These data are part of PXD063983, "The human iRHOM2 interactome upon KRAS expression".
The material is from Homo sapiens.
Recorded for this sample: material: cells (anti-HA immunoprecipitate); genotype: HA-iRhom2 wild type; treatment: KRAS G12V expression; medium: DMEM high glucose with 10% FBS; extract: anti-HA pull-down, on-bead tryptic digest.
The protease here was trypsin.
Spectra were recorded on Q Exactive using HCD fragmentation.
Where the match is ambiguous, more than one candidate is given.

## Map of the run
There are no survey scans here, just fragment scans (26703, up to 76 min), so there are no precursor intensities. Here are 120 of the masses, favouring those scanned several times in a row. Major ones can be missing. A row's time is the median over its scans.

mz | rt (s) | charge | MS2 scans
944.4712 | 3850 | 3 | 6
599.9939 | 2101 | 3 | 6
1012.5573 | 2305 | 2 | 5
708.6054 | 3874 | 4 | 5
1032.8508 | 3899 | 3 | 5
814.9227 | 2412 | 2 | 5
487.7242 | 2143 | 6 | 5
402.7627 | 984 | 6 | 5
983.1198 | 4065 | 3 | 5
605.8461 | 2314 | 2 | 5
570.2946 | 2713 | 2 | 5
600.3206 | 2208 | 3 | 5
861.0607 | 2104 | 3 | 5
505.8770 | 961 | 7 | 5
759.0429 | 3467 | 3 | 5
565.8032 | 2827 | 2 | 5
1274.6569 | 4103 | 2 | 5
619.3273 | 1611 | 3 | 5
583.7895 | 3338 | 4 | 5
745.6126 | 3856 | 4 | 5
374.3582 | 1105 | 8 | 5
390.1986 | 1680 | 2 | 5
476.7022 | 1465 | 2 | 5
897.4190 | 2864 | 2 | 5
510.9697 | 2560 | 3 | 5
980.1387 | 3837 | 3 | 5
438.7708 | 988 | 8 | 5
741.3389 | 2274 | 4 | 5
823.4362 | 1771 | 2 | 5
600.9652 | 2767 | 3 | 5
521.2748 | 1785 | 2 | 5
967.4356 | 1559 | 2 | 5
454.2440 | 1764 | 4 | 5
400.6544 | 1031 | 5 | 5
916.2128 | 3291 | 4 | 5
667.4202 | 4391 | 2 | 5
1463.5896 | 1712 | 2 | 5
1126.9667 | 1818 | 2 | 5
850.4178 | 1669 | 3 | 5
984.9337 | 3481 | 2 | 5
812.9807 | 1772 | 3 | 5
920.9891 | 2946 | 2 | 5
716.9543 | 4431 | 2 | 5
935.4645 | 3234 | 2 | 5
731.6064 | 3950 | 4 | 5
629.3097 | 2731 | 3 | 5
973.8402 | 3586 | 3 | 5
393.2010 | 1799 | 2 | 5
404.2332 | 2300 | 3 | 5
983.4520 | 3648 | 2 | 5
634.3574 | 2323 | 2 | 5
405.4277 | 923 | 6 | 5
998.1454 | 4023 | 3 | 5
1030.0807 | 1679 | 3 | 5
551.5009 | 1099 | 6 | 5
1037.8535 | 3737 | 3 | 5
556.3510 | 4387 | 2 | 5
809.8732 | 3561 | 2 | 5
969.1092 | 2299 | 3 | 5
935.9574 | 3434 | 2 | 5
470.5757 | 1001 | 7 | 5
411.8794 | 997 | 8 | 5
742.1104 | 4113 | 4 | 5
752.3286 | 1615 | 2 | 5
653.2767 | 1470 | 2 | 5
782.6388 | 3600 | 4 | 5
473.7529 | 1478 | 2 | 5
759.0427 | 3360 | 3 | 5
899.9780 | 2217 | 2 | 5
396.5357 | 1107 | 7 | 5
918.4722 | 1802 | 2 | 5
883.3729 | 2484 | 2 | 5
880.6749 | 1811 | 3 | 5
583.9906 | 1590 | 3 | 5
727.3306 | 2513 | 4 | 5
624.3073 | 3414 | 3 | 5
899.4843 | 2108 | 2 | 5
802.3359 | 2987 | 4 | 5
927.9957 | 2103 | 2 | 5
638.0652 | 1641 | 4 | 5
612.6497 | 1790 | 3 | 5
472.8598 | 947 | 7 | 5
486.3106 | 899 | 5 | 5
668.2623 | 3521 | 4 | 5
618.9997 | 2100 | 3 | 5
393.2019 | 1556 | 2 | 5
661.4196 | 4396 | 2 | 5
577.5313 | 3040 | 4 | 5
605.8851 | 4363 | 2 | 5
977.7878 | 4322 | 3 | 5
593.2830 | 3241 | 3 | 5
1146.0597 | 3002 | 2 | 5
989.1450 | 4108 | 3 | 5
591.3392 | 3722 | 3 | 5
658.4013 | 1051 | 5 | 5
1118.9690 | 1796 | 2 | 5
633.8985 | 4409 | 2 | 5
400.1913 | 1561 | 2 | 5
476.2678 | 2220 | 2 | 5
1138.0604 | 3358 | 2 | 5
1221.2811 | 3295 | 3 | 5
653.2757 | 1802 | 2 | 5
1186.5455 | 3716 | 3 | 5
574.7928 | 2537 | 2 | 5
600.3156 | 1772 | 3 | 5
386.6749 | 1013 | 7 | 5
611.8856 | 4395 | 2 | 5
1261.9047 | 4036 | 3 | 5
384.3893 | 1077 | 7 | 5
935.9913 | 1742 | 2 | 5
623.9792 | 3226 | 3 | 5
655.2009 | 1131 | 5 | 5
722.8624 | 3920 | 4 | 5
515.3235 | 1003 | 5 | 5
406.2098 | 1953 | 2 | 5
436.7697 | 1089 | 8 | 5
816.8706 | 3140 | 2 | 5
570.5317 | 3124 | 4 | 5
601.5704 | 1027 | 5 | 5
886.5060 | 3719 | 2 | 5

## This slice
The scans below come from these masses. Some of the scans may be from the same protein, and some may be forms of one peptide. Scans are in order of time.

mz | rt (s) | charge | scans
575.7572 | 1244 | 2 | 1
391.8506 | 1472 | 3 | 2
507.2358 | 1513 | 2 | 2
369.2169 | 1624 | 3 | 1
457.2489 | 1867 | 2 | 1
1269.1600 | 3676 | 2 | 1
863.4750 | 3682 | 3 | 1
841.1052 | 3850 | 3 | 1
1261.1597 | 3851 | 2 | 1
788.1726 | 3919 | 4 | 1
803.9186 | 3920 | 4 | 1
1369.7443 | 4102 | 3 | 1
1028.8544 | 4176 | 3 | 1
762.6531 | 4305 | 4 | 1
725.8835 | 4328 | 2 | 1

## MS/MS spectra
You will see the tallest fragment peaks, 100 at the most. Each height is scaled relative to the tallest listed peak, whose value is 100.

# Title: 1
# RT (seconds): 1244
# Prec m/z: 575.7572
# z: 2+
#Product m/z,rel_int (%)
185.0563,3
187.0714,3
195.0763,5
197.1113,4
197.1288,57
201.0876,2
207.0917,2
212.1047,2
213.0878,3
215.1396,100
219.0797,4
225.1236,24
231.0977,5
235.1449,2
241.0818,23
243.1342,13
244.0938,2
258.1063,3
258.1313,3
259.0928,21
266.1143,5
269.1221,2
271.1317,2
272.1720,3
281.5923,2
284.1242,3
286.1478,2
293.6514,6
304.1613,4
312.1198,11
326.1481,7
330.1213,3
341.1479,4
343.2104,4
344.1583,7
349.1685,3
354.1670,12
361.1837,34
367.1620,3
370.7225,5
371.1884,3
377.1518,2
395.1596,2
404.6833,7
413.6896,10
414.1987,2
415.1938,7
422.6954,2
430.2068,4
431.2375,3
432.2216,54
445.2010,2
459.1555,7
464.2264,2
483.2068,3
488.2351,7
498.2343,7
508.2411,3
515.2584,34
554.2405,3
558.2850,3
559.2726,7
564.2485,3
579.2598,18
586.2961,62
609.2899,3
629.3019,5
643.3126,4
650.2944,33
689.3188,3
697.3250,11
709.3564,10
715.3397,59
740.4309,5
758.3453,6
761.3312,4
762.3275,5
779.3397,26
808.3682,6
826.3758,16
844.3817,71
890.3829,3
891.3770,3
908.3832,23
Peak annotations:
* 304.16 = y2
* 361.18 = y3
* 432.22 = y4
* 579.26 = y5
* 650.29 = y6
* 779.34 = y7
* 908.38 = y8
* 243.13 = b2
* 286.15 = y2-H2O
* 344.16 = y3-NH3
* 415.19 = y4-NH3
* 515.26 = y5-CH4SO
* 586.30 = y6-CH4SO
* 715.34 = y7-CH4SO
* 761.33 = y7-H2O
* 844.38 = y8-CH4SO
* 890.38 = y8-H2O
* 225.12 = b2-H2O
* 354.17 = b3-H2O
* 483.21 = b4-H2O
* 554.24 = b5-H2O
* 215.14 = a2
Best candidate: ELEEAM(+15.99)AGER (near certain)
Protein: Lamin-B2 (LMNB2, Q03252)

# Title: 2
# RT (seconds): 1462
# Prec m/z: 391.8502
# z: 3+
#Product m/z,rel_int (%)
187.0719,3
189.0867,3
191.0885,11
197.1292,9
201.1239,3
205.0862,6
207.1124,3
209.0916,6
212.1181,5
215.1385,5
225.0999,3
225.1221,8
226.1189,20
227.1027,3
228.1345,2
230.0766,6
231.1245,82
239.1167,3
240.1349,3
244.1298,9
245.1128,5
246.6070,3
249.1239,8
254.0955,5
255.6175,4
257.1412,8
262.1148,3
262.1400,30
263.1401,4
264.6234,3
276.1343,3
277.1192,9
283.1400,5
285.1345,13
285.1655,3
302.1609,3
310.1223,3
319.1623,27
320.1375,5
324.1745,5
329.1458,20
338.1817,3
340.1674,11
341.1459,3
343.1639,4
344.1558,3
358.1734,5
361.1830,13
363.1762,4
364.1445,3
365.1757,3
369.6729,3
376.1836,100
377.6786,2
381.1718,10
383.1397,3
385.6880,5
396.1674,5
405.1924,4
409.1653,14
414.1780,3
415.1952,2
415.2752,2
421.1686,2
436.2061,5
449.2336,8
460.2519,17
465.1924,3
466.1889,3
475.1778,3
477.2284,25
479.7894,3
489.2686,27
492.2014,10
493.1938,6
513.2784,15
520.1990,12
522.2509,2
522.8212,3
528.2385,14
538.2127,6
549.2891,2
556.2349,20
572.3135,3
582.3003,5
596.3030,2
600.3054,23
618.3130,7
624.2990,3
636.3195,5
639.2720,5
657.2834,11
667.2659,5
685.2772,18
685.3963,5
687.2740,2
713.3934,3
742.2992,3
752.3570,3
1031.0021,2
Peak annotations:
* 262.14 = y2
* 319.16 = y3
* 376.18 = y4
* 489.27 = y5
* 618.31 = y6
* 409.17 = b3
* 205.09 = b3²⁺
* 556.23 = b4
* 685.28 = b5
* 244.13 = y2-H2O
* 245.11 = y2-NH3
* 358.17 = y4-H2O
* 600.31 = y6-H2O
* 254.10 = b2-H2O
* 667.27 = b5-H2O
* 381.17 = a3
* 528.24 = a4
* 657.28 = a5
* 228.13 = internal-LGG
* 230.08 = internal-GGD
* 343.16 = internal-LGGD
* 396.17 = internal-HFE-H2O
* 414.18 = internal-HFE
Best candidate: C(+39.99)KHFELGGDK (likely)
Protein: Ribosomal protein eL42-like (RPL36AL, Q969Q0) (or a close relative), if the peptide is right

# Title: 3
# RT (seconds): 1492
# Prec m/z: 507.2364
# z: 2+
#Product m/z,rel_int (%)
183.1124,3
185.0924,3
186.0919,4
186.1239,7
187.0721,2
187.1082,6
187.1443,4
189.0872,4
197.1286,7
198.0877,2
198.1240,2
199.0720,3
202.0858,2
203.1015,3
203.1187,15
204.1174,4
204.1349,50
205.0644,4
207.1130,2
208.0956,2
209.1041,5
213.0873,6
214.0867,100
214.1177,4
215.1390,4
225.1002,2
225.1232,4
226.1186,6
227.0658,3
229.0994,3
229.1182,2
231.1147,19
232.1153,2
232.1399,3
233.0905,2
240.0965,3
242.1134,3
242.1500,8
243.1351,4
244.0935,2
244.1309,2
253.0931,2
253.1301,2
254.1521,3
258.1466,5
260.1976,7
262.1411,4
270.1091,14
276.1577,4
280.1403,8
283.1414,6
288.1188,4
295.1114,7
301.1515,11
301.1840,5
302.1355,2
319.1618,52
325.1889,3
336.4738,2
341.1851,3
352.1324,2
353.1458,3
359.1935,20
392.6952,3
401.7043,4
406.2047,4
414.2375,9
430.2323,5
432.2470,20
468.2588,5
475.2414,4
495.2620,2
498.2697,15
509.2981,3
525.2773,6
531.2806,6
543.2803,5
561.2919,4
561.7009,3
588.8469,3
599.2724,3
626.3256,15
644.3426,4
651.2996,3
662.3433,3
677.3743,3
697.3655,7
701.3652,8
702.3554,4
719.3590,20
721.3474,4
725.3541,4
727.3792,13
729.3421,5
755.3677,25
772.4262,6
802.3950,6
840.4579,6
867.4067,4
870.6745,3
Peak annotations:
* 204.13 = y2
* 319.16 = y3
* 432.25 = y4
* 561.29 = y5
* 662.34 = y6
* 719.36 = y7
* 295.11 = b2
* 352.13 = b3
* 186.12 = y2-H2O
* 187.11 = y2-NH3
* 301.15 = y3-H2O
* 302.14 = y3-NH3
* 414.24 = y4-H2O
* 543.28 = y5-H2O
* 802.40 = y8-CH4SO
* 231.11 = b2-CH4SO
* 270.11 = internal-GTE-H2O
* 288.12 = internal-GTE
* 232.12 = b2-CH4SO M+1
Best candidate: FM(+15.99)GTELN(+0.98)GK (near certain)
Protein: D-3-phosphoglycerate dehydrogenase (PHGDH, O43175)

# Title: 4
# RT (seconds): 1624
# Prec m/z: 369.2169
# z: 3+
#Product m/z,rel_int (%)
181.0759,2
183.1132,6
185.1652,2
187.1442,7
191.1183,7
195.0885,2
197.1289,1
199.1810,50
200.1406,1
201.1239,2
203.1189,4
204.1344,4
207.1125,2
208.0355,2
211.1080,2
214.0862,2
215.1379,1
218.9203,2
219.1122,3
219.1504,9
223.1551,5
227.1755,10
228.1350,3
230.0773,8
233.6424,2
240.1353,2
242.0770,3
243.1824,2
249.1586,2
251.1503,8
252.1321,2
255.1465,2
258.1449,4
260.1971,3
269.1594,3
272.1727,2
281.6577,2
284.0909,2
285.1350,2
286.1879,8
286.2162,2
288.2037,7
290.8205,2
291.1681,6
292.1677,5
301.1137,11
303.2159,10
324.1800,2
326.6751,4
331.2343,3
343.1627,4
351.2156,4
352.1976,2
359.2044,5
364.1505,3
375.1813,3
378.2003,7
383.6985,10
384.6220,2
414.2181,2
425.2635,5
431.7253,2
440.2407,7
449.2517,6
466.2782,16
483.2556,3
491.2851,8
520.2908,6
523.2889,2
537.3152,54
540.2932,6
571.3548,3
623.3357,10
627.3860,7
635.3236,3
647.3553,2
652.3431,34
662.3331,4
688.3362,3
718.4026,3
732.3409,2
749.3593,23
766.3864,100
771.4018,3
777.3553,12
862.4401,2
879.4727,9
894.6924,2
Peak annotations:
* 303.22 = y2
* 466.28 = y3
* 233.64 = y3²⁺
* 537.32 = y4
* 269.16 = y4²⁺
* 652.34 = y5
* 326.68 = y5²⁺
* 766.39 = y6
* 383.70 = y6²⁺
* 879.47 = y7
* 440.24 = y7²⁺
* 227.18 = b2
* 286.19 = y2-NH3
* 449.25 = y3-NH3
* 520.29 = y4-NH3
* 635.32 = y5-NH3
* 749.36 = y6-NH3
* 375.18 = y6-NH3²⁺
* 862.44 = y7-NH3
* 431.73 = y7-NH3²⁺
* 623.34 = b6-NH3
* 199.18 = a2
* 200.14 = internal-IN-CO
* 228.14 = internal-IN
* 230.08 = internal-ND
* 292.17 = internal-YK
* 301.11 = internal-NDA
* 343.16 = internal-IND
Best candidate: ILINDAYKR (near certain)
Protein: Mitochondrial inner membrane m-AAA protease component AFG3L2 (AFG3L2, Q9Y4W6)

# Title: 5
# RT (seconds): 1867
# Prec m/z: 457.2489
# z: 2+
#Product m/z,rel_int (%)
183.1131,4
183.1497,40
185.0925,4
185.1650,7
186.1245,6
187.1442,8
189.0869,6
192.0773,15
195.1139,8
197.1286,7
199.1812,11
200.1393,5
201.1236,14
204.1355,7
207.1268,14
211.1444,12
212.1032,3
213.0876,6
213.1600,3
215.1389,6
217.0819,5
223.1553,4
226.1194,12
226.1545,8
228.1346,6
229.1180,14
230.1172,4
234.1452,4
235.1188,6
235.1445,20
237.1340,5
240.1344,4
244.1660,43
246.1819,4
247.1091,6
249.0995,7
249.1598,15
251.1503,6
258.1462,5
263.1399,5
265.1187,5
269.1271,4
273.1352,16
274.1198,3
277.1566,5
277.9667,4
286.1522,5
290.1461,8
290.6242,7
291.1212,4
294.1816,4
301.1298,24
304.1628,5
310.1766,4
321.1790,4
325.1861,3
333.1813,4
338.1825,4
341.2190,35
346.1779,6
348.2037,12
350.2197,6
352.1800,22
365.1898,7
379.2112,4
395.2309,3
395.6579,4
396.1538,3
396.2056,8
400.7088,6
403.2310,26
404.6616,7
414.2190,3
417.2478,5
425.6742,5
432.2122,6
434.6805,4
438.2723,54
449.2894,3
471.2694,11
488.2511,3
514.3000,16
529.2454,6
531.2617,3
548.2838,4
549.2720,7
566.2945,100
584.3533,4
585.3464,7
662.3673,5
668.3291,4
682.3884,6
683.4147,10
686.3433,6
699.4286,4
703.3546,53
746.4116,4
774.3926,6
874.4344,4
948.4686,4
Peak annotations:
* 290.15 = y2
* 403.23 = y3
* 566.29 = y4
* 703.35 = y5
* 352.18 = y5²⁺
* 774.39 = y6
* 211.14 = b2
* 348.20 = b3
* 548.28 = y4-H2O
* 549.27 = y4-NH3
* 183.15 = a2
* 529.25 = internal-HYID
Best candidate: (+26.02)-LAHYIDR (very likely)
Protein: Lamin-B2 (LMNB2, Q03252) (or a close relative)

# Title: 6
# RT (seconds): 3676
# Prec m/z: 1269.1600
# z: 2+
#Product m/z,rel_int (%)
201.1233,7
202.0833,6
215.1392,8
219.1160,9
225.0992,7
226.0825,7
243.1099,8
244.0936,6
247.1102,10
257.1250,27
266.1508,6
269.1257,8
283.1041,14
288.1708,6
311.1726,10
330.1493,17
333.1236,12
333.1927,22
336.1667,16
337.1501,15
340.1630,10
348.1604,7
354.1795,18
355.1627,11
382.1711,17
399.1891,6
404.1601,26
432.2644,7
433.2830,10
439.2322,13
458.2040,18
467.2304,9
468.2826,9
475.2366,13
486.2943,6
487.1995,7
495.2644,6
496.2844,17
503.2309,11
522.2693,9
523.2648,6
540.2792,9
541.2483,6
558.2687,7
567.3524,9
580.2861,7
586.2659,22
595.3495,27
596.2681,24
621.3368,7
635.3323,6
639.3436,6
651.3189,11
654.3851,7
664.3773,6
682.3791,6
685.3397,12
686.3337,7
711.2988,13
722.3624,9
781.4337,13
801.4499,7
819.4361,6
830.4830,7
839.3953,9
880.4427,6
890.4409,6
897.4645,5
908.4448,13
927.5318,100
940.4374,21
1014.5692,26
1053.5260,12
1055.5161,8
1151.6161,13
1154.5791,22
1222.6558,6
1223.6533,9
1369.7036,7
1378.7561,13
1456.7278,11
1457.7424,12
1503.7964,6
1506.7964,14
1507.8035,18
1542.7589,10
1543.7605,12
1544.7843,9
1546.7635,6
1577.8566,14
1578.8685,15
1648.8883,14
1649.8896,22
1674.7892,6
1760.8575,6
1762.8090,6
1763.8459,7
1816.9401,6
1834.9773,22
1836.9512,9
Peak annotations:
* 333.19 = y2
* 432.26 = y3
* 830.48 = y7
* 927.53 = y8
* 1014.57 = y9
* 1151.62 = y10
* 1222.66 = y11
* 1378.76 = y13
* 1506.80 = y15
* 1577.86 = y16
* 1648.89 = y17
* 1834.98 = y18
* 257.13 = b3
* 404.16 = b4
* 503.23 = b5
* 1053.53 = b22²⁺
* 1816.94 = y18-H2O
* 340.16 = b4-CH4SO
* 439.23 = b5-CH4SO
* 540.28 = b6-CH4SO
* 586.27 = b6-H2O
* 639.34 = b7-CH4SO
* 685.34 = b7-H2O
* 475.24 = a5
* 330.15 = internal-M(+15.99)VT-H2O
* 333.12 = internal-GQM(+15.99)
* 348.16 = internal-M(+15.99)VT
* 595.35 = internal-PPSTLV
* 1223.65 = y11 M+1
* 1507.80 = y15 M+1
* 1578.87 = y16 M+1
* 1649.89 = y17 M+1
Best candidate: AGQM(+15.99)VTVWAAGAGVAHSPPSTLVWK (near certain)
Protein: Lamin-B2 (LMNB2, Q03252)

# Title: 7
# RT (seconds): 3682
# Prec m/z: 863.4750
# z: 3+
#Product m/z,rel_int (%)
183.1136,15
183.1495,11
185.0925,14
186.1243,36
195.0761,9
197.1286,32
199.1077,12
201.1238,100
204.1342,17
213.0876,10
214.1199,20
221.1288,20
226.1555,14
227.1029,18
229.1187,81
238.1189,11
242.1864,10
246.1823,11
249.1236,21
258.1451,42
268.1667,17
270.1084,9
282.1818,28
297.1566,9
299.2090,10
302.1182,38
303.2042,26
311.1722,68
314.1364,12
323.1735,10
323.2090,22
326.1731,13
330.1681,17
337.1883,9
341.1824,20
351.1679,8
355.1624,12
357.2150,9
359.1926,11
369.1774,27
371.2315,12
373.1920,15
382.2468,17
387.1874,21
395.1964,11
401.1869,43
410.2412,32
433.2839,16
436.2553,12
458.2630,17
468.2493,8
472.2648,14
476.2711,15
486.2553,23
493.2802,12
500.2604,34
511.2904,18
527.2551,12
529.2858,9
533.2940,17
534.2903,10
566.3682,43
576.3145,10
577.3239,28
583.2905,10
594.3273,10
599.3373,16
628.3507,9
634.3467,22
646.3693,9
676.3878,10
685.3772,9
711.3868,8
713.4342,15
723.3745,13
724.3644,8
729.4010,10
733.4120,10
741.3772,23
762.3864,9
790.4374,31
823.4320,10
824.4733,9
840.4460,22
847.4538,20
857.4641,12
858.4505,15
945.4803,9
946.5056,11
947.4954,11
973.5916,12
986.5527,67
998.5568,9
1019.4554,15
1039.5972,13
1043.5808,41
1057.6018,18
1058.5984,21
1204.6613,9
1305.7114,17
Peak annotations: none made
Best candidate: no peptide assigned

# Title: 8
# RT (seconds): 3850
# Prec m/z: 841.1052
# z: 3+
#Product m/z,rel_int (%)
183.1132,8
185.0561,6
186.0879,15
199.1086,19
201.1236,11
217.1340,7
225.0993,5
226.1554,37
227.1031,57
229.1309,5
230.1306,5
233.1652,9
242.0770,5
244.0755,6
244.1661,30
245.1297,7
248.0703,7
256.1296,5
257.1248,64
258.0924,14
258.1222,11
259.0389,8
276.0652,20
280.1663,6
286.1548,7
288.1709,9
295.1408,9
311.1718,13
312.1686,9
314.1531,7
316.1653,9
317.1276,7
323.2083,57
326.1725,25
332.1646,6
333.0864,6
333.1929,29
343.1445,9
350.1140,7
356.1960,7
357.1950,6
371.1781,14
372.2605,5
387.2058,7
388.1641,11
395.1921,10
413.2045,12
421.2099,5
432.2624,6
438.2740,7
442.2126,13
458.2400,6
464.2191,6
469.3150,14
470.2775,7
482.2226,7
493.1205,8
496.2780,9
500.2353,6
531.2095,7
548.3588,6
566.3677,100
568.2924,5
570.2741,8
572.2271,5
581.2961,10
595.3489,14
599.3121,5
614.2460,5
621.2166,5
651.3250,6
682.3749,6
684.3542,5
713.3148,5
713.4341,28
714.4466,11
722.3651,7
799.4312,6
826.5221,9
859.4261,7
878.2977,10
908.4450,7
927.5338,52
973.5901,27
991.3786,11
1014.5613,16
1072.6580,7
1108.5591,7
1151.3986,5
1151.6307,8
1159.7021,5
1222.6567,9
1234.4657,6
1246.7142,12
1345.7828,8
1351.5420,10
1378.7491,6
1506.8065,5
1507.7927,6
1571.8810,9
Against scan 6, this peptide measures about 16.01 Da lighter. Recurring here: that scan's y2, y3, y8, y9, y10, y11, y13 and y15.
Peak annotations:
* 333.19 = y2
* 432.26 = y3
* 927.53 = y8
* 1014.56 = y9
* 1151.63 = y10
* 1222.66 = y11
* 1378.75 = y13
* 1506.81 = y15
* 257.12 = b3
* 388.16 = b4
* 316.17 = y2-NH3
* 570.27 = b6-H2O
* 229.13 = a3
Best candidate: AGQMVTVWAAGAGVAHSPPSTLVWK (very likely)
Protein: Lamin-B2 (LMNB2, Q03252)

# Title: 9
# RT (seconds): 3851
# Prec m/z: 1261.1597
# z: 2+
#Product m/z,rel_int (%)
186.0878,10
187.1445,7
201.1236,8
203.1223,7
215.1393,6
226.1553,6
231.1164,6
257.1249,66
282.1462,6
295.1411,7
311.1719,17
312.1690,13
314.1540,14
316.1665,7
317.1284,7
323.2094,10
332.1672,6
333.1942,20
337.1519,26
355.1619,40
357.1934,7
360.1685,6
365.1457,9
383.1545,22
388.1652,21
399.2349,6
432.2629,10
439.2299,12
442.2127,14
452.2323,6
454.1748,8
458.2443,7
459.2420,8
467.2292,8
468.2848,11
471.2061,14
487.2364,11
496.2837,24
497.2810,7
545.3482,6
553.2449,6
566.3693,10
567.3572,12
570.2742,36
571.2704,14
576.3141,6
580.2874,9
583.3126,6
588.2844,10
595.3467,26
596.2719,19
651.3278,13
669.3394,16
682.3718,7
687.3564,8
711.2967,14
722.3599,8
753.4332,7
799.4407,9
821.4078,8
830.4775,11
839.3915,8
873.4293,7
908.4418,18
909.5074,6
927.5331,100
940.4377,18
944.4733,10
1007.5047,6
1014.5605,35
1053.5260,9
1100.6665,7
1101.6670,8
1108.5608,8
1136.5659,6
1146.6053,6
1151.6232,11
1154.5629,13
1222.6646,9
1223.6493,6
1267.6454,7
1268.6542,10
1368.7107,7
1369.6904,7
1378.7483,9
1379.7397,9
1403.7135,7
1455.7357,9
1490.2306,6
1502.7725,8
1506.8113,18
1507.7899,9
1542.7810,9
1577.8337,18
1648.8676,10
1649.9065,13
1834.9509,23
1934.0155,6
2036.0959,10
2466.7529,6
The same neutral mass as scan 8, at another charge and at about the same time. Shared peaks include that scan's y2, y3, y8, y9, y10, y11, y13 and y15.
Peak annotations:
* 333.19 = y2
* 432.26 = y3
* 545.35 = y4
* 830.48 = y7
* 927.53 = y8
* 1014.56 = y9
* 1151.62 = y10
* 1222.66 = y11
* 1378.75 = y13
* 1506.81 = y15
* 1577.83 = y16
* 1648.87 = y17
* 1834.95 = y18
* 1934.02 = y19
* 257.12 = b3
* 388.17 = b4
* 487.24 = b5
* 588.28 = b6
* 687.36 = b7
* 873.43 = b8
* 944.47 = b9
* 316.17 = y2-NH3
* 909.51 = y8-H2O
* 570.27 = b6-H2O
* 669.34 = b7-H2O
* 360.17 = a4
* 459.24 = a5
* 186.09 = internal-GAG
* 282.15 = internal-SPP
* 314.15 = internal-MVT-H2O
* 317.13 = internal-GQM
* 332.17 = internal-MVT
* 357.19 = internal-VWA
* 458.24 = internal-TVWA
* 595.35 = internal-PPSTLV
* 1379.74 = y13 M+1
Best candidate: AGQMVTVWAAGAGVAHSPPSTLVWK (near certain)
Protein: Lamin-B2 (LMNB2, Q03252)

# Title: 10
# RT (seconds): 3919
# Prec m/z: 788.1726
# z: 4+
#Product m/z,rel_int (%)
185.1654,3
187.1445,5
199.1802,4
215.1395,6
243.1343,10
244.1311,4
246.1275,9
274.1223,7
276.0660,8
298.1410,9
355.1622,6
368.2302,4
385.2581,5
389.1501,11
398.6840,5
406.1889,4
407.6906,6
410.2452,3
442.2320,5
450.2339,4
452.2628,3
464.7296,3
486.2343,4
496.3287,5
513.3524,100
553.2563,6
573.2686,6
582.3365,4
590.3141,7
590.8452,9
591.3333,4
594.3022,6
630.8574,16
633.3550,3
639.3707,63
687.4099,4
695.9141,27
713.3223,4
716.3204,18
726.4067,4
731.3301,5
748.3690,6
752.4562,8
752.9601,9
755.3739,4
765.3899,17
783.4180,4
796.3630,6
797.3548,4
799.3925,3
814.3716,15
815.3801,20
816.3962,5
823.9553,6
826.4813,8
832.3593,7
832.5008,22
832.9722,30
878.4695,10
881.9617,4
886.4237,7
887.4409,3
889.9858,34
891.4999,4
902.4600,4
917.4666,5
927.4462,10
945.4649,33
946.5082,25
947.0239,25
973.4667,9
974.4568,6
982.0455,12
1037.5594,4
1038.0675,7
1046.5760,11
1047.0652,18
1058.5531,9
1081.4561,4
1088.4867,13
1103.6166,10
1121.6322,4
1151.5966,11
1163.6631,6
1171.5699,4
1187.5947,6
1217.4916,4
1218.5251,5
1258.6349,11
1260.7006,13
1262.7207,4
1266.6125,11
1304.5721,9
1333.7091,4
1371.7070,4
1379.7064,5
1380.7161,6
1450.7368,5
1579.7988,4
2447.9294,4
Peak annotations:
* 385.26 = y3
* 513.35 = y4
* 826.48 = y7
* 590.85 = y10²⁺
* 639.37 = y11²⁺
* 695.91 = y12²⁺
* 752.46 = y13²⁺
* 889.99 = y15²⁺
* 982.05 = y17²⁺
* 1046.58 = y18²⁺
* 1260.70 = y22²⁺
* 244.13 = b2
* 486.23 = b5
* 573.27 = b6
* 731.33 = b8
* 945.46 = b10
* 1058.55 = b11
* 1187.59 = b12
* 594.30 = b12²⁺
* 1258.63 = b13
* 1371.71 = b14
* 368.23 = y3-NH3
* 496.33 = y4-NH3
* 1163.66 = y10-NH3
* 582.34 = y10-NH3²⁺
* 630.86 = y11-NH3²⁺
* 687.41 = y12-NH3²⁺
* 823.96 = y14-NH3²⁺
* 1037.56 = y18-H2O²⁺
* 1038.07 = y18-NH3²⁺
* 713.32 = b8-H2O
* 814.37 = b9-H2O
* 407.69 = b9-H2O²⁺
* 927.45 = b10-H2O
* 464.73 = b10-NH3²⁺
* 815.38 = b16-NH3²⁺
* 917.47 = a10
* 187.14 = internal-TL-CO
* 215.14 = internal-TL
* 243.13 = internal-LE
* 246.13 = internal-C(+57.02)I-CO
* 274.12 = internal-C(+57.02)I
* 276.07 = internal-DC(+57.02)
* 389.15 = internal-LDC(+57.02)
* 442.23 = internal-PTDK
* 452.26 = internal-PPTR
* 752.96 = y13²⁺ M+1
Best candidate: KDGNASGTTLLEALDC(+57.02)ILPPTRPTDKPLR (near certain)
Protein: Elongation factor 1-alpha 1 (EEF1A1, P68104) (or a close relative)

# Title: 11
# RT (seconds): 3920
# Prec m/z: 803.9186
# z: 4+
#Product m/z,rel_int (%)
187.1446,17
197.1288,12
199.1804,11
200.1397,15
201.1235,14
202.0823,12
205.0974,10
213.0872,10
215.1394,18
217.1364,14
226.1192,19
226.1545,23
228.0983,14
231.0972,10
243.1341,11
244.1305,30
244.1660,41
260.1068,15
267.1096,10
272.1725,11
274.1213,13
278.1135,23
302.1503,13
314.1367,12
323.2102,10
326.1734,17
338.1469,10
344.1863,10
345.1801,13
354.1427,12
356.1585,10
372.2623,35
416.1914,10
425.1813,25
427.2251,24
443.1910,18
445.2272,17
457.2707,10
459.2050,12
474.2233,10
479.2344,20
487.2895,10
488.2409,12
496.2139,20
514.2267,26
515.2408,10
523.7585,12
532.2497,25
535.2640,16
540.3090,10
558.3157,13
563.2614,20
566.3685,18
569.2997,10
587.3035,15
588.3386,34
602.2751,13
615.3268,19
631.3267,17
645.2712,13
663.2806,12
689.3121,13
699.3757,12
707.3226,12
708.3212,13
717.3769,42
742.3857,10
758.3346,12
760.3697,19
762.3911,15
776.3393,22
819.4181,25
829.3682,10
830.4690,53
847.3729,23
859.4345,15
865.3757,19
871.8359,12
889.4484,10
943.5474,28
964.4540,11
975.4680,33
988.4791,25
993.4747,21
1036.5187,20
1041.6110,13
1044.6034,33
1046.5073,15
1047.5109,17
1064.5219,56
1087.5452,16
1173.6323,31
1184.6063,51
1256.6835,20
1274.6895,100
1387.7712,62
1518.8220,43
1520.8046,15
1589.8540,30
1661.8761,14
Peak annotations:
* 244.17 = y2
* 372.26 = y3
* 487.29 = y4
* 588.34 = y5
* 717.38 = y6
* 830.47 = y7
* 943.55 = y8
* 1044.60 = y9
* 1173.63 = y10
* 1274.69 = y11
* 1387.77 = y12
* 1518.82 = y13
* 1589.85 = y14
* 200.14 = b2
* 615.33 = b7
* 762.39 = b8
* 819.42 = b9
* 993.47 = b11
* 1064.52 = b12
* 226.15 = y2-H2O
* 699.38 = y6-H2O
* 1256.68 = y11-H2O
* 975.47 = b11-H2O
* 488.24 = b11-H2O²⁺
* 1046.51 = b12-H2O
* 523.76 = b12-H2O²⁺
* 1036.52 = a12
* 187.14 = internal-IT-CO
* 197.13 = internal-IT-H2O
* 202.08 = internal-SGG
* 205.10 = internal-GF
* 213.09 = internal-TE-H2O
* 215.14 = internal-IT
* 226.12 = internal-APG
* 231.10 = internal-TE
* 243.13 = internal-IE
* 244.13 = internal-DK
* 274.12 = internal-AAM
* 302.15 = internal-PGF
* 345.18 = internal-TDK
* 416.19 = internal-PGFGG
* 457.27 = internal-ETII
* 474.22 = internal-ETDK
* 563.26 = internal-PGFGGF
* 1047.51 = b12-H2O M+1
Best candidate: KAPGFGGFGSSAVSGGSTAAMITETIIETDKPK (very likely)
Protein: Coatomer subunit delta (ARCN1, P48444)
Probable co-eluting peptide: YNFPVEVEVPMER, 2+, precursor 804.89. Ions: b2 278.11, b3 425.18, y5 631.33, y6 760.37, y7 859.43, y8 988.48, y9 1087.55, y10 1184.61

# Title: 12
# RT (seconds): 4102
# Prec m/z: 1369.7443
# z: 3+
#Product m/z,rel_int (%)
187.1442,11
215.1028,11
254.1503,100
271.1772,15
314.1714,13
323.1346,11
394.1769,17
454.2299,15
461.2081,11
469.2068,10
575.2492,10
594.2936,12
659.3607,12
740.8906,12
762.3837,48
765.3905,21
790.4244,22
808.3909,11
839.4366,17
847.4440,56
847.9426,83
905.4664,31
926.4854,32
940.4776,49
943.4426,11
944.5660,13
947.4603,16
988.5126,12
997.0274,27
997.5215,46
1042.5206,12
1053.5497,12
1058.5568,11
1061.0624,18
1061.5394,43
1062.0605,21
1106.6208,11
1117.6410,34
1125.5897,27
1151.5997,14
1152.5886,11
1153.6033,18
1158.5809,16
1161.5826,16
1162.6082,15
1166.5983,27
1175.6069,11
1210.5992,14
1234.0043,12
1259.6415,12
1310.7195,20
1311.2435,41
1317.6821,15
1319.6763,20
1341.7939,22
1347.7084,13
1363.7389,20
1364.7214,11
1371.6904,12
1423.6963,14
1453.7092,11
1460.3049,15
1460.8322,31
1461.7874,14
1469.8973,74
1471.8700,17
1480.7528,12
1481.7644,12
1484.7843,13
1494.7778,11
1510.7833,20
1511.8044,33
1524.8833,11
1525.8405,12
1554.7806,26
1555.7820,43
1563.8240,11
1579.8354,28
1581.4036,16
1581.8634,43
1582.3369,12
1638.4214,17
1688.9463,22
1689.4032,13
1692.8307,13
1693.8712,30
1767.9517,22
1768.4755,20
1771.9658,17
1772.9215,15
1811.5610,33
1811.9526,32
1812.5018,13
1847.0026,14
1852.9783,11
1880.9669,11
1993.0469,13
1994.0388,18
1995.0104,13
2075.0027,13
Peak annotations: none made
Best candidate: no confident match

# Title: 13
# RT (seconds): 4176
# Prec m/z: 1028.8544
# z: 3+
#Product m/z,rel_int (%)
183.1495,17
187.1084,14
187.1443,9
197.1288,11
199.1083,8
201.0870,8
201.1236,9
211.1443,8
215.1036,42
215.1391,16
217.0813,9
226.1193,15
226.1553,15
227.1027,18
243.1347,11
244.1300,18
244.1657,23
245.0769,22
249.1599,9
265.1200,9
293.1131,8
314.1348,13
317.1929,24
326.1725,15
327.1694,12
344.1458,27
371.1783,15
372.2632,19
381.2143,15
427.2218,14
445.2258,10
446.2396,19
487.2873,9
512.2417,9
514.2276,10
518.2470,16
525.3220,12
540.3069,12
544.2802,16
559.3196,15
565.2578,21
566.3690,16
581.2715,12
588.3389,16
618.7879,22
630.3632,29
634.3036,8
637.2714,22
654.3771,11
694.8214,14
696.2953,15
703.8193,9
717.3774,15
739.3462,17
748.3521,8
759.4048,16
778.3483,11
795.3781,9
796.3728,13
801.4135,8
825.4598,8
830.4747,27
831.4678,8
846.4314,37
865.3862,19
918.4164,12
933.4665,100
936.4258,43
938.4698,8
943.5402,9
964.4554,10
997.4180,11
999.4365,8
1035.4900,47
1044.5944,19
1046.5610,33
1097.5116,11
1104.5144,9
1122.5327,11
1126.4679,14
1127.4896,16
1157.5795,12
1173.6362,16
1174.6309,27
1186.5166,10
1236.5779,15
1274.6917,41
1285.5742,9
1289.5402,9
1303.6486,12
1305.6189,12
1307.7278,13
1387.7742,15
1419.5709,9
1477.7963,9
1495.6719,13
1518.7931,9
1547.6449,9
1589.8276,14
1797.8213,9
Against scan 11, the neutral mass is about 128.10 Da lighter. Recurring here: that scan's y7, y8, y9, y10, y11, y12, y13 and y14. Shifted by that mass: that scan's b11 to 865.39 (b10 here), b12 to 936.43 (b11 here).
Peak annotations:
* 244.17 = y2
* 372.26 = y3
* 487.29 = y4
* 588.34 = y5
* 717.38 = y6
* 830.47 = y7
* 943.54 = y8
* 1044.59 = y9
* 1173.64 = y10
* 1274.69 = y11
* 1387.77 = y12
* 1518.79 = y13
* 1589.83 = y14
* 226.12 = b3
* 634.30 = b7
* 778.35 = b9
* 865.39 = b10
* 936.43 = b11
* 1035.49 = b12
* 1122.53 = b13
* 1236.58 = b15
* 1495.67 = b18
* 226.16 = y2-H2O
* 918.42 = b11-H2O
* 1104.51 = b13-H2O
* 244.13 = internal-VSG
Best candidate: APGFGGFGSSAVSGGSTAAMITETIIETDKPK (very likely); else PAGFGGFGSSAVSGGSTAAMITETIIETDKPK (long shot)
These differ by one swap of neighbours.
Protein: Coatomer subunit delta (ARCN1, P48444)
Probable co-eluting peptide: VDEFPLC(+57.02)GHMVSDEYEQLSSEALEAAR, 3+, precursor 1028.13. Ions: b2 215.10, y3 317.19, b3 344.15, y4 446.24, y5 559.32, y7 759.40, y8 846.43, y9 933.47, b11 1285.57, y12 1303.65, y16 1797.82

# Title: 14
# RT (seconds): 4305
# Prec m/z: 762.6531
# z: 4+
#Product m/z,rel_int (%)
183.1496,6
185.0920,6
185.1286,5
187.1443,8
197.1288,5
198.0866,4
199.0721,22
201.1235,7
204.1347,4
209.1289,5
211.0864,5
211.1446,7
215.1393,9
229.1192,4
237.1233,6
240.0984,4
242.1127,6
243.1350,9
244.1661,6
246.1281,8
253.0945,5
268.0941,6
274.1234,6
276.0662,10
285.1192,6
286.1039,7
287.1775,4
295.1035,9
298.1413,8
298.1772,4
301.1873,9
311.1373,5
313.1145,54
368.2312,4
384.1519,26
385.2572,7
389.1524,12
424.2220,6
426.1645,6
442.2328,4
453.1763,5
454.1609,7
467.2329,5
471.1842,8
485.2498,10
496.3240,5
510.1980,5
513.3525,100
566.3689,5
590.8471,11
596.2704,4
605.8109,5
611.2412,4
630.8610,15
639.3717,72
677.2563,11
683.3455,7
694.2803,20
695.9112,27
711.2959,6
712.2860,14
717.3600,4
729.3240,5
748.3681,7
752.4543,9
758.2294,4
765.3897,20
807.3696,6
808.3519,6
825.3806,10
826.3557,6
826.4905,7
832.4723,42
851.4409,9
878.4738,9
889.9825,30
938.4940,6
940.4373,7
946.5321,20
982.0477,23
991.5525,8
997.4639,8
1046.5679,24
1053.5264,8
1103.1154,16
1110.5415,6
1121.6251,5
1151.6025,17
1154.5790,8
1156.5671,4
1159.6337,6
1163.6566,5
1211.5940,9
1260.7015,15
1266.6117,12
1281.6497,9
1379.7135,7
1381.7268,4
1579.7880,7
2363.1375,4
Against scan 10, this peptide measures about 102.08 Da lighter. The peaks in common include scan 10's y10²⁺, y11²⁺, y12²⁺, y13²⁺, y15²⁺, y17²⁺, y18²⁺ and y22²⁺. Moved by the same mass: that scan's b5 to 384.15 (b4 here), b6 to 471.18 (b5 here), b13 to 1156.57 (b12 here).
Peak annotations:
* 385.26 = y3
* 513.35 = y4
* 826.49 = y7
* 590.85 = y10²⁺
* 639.37 = y11²⁺
* 695.91 = y12²⁺
* 752.45 = y13²⁺
* 832.47 = y14²⁺
* 889.98 = y15²⁺
* 946.53 = y16²⁺
* 982.05 = y17²⁺
* 1046.57 = y18²⁺
* 1103.12 = y19²⁺
* 1260.70 = y22²⁺
* 199.07 = b2
* 313.11 = b3
* 384.15 = b4
* 471.18 = b5
* 1156.57 = b12
* 368.23 = y3-NH3
* 496.32 = y4-NH3
* 1163.66 = y10-NH3
* 630.86 = y11-NH3²⁺
* 295.10 = b3-H2O
* 453.18 = b5-H2O
* 454.16 = b5-NH3
* 510.20 = b6-H2O
* 611.24 = b7-H2O
* 712.29 = b8-H2O
* 825.38 = b9-H2O
* 826.36 = b9-NH3
* 285.12 = a3
* 183.15 = internal-LP-CO
* 185.13 = internal-AL
* 187.14 = internal-TL-CO
* 197.13 = internal-TL-H2O
* 201.12 = internal-LD-CO
* 211.14 = internal-LP
* 215.14 = internal-TL
* 229.12 = internal-LD
* 243.14 = internal-LE
* 246.13 = internal-C(+57.02)I-CO
* 274.12 = internal-C(+57.02)I
* 276.07 = internal-DC(+57.02)
* 389.15 = internal-LDC(+57.02)
* 442.23 = internal-PTDK
Best candidate: (+26.02)-DGNASGTTLLEALDC(+57.02)ILPPTRPTDKPLR (very likely)
Protein: Elongation factor 1-alpha 1 (EEF1A1, P68104) (or a close relative)

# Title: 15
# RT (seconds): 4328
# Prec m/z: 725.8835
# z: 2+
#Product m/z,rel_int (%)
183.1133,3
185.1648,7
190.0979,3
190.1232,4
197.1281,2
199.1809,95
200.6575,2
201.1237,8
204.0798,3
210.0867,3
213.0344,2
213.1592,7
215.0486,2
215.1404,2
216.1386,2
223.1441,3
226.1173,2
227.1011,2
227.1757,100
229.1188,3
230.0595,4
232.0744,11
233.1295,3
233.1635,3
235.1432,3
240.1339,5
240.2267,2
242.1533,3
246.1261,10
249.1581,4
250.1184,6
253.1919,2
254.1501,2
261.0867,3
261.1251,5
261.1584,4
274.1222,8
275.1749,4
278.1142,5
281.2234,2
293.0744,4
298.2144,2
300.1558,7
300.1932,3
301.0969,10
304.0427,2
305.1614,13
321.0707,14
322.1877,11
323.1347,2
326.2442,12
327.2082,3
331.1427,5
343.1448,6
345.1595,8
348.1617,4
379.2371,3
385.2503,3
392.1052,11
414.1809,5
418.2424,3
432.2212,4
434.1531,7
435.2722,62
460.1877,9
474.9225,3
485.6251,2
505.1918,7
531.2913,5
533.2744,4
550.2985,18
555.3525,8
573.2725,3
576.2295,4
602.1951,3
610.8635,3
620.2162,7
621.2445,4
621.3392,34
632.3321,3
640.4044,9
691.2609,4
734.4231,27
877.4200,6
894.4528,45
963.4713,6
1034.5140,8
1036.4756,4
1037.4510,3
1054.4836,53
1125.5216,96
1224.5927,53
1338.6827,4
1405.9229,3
Peak annotations:
* 322.19 = y2
* 435.27 = y3
* 550.30 = y4
* 621.34 = y5
* 734.42 = y6
* 894.45 = y7
* 1054.48 = y8
* 1125.52 = y9
* 1224.59 = y10
* 227.18 = b2
* 326.24 = b3
* 305.16 = y2-NH3
* 418.24 = y3-NH3
* 533.27 = y4-NH3
* 877.42 = y7-NH3
* 1036.48 = y8-H2O
* 1037.45 = y8-NH3
* 199.18 = a2
* 185.16 = internal-LV-CO
* 201.12 = internal-DI-CO
* 204.08 = internal-AC(+57.02)-CO
* 213.16 = internal-LV
* 229.12 = internal-DI
* 232.07 = internal-AC(+57.02)
* 233.16 = internal-IF-CO
* 246.13 = internal-C(+57.02)L-CO
* 261.16 = internal-IF
* 274.12 = internal-C(+57.02)L
* 293.07 = internal-C(+57.02)C(+57.02)-CO
* 300.16 = internal-LAD
* 321.07 = internal-C(+57.02)C(+57.02)
* 331.14 = internal-VAC(+57.02)
* 345.16 = internal-C(+57.02)LA
* 392.11 = internal-AC(+57.02)C(+57.02)
* 434.15 = internal-C(+57.02)C(+57.02)L
* 460.19 = internal-C(+57.02)LAD
* 505.19 = internal-AC(+57.02)C(+57.02)L
Best candidate: LLVAC(+57.02)C(+57.02)LADIFR (near certain)
Protein: Sister chromatid cohesion protein PDS5 homolog A (PDS5A, Q29RF7) (or a close relative)

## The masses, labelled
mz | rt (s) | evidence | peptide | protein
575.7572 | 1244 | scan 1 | ELEEAM(+15.99)AGER | LMNB2
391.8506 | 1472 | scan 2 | C(+39.99)KHFELGGDK (uncertain) | RPL36AL (or a close relative), if the peptide is right
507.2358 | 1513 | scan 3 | FM(+15.99)GTELN(+0.98)GK | PHGDH
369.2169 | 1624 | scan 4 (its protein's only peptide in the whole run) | ILINDAYKR | AFG3L2 (rests on one peptide)
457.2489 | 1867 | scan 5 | (+26.02)-LAHYIDR | LMNB2 (or a close relative)
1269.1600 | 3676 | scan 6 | AGQM(+15.99)VTVWAAGAGVAHSPPSTLVWK | LMNB2
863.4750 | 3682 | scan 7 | unassigned | -
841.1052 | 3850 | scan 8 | AGQMVTVWAAGAGVAHSPPSTLVWK | LMNB2
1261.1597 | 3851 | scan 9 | AGQMVTVWAAGAGVAHSPPSTLVWK | LMNB2
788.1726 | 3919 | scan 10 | KDGNASGTTLLEALDC(+57.02)ILPPTRPTDKPLR | EEF1A1 (or a close relative)
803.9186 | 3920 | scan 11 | KAPGFGGFGSSAVSGGSTAAMITETIIETDKPK | ARCN1
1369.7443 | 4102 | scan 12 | unassigned | -
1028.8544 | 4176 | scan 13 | APGFGGFGSSAVSGGSTAAMITETIIETDKPK | ARCN1
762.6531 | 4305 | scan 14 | (+26.02)-DGNASGTTLLEALDC(+57.02)ILPPTRPTDKPLR | EEF1A1 (or a close relative)
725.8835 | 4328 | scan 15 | LLVAC(+57.02)C(+57.02)LADIFR | PDS5A (or a close relative)

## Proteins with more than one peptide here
- Scans 1, 5, 6, 8 and 9: 3 peptides of Lamin-B2 (LMNB2, Q03252). These scans cover residues 57-63, 337-346 and 525-549 of its 620 residues. 1 of the peptides could also come from a close relative.
- Scans 10 and 14: 2 peptides of Elongation factor 1-alpha 1 (EEF1A1, P68104). These scans cover residues 219-247 of its 462 residues. Each could also come from a close relative.
- Scans 11 and 13: 2 peptides of Coatomer subunit delta (ARCN1, P48444). These scans cover residues 179-211 of its 511 residues.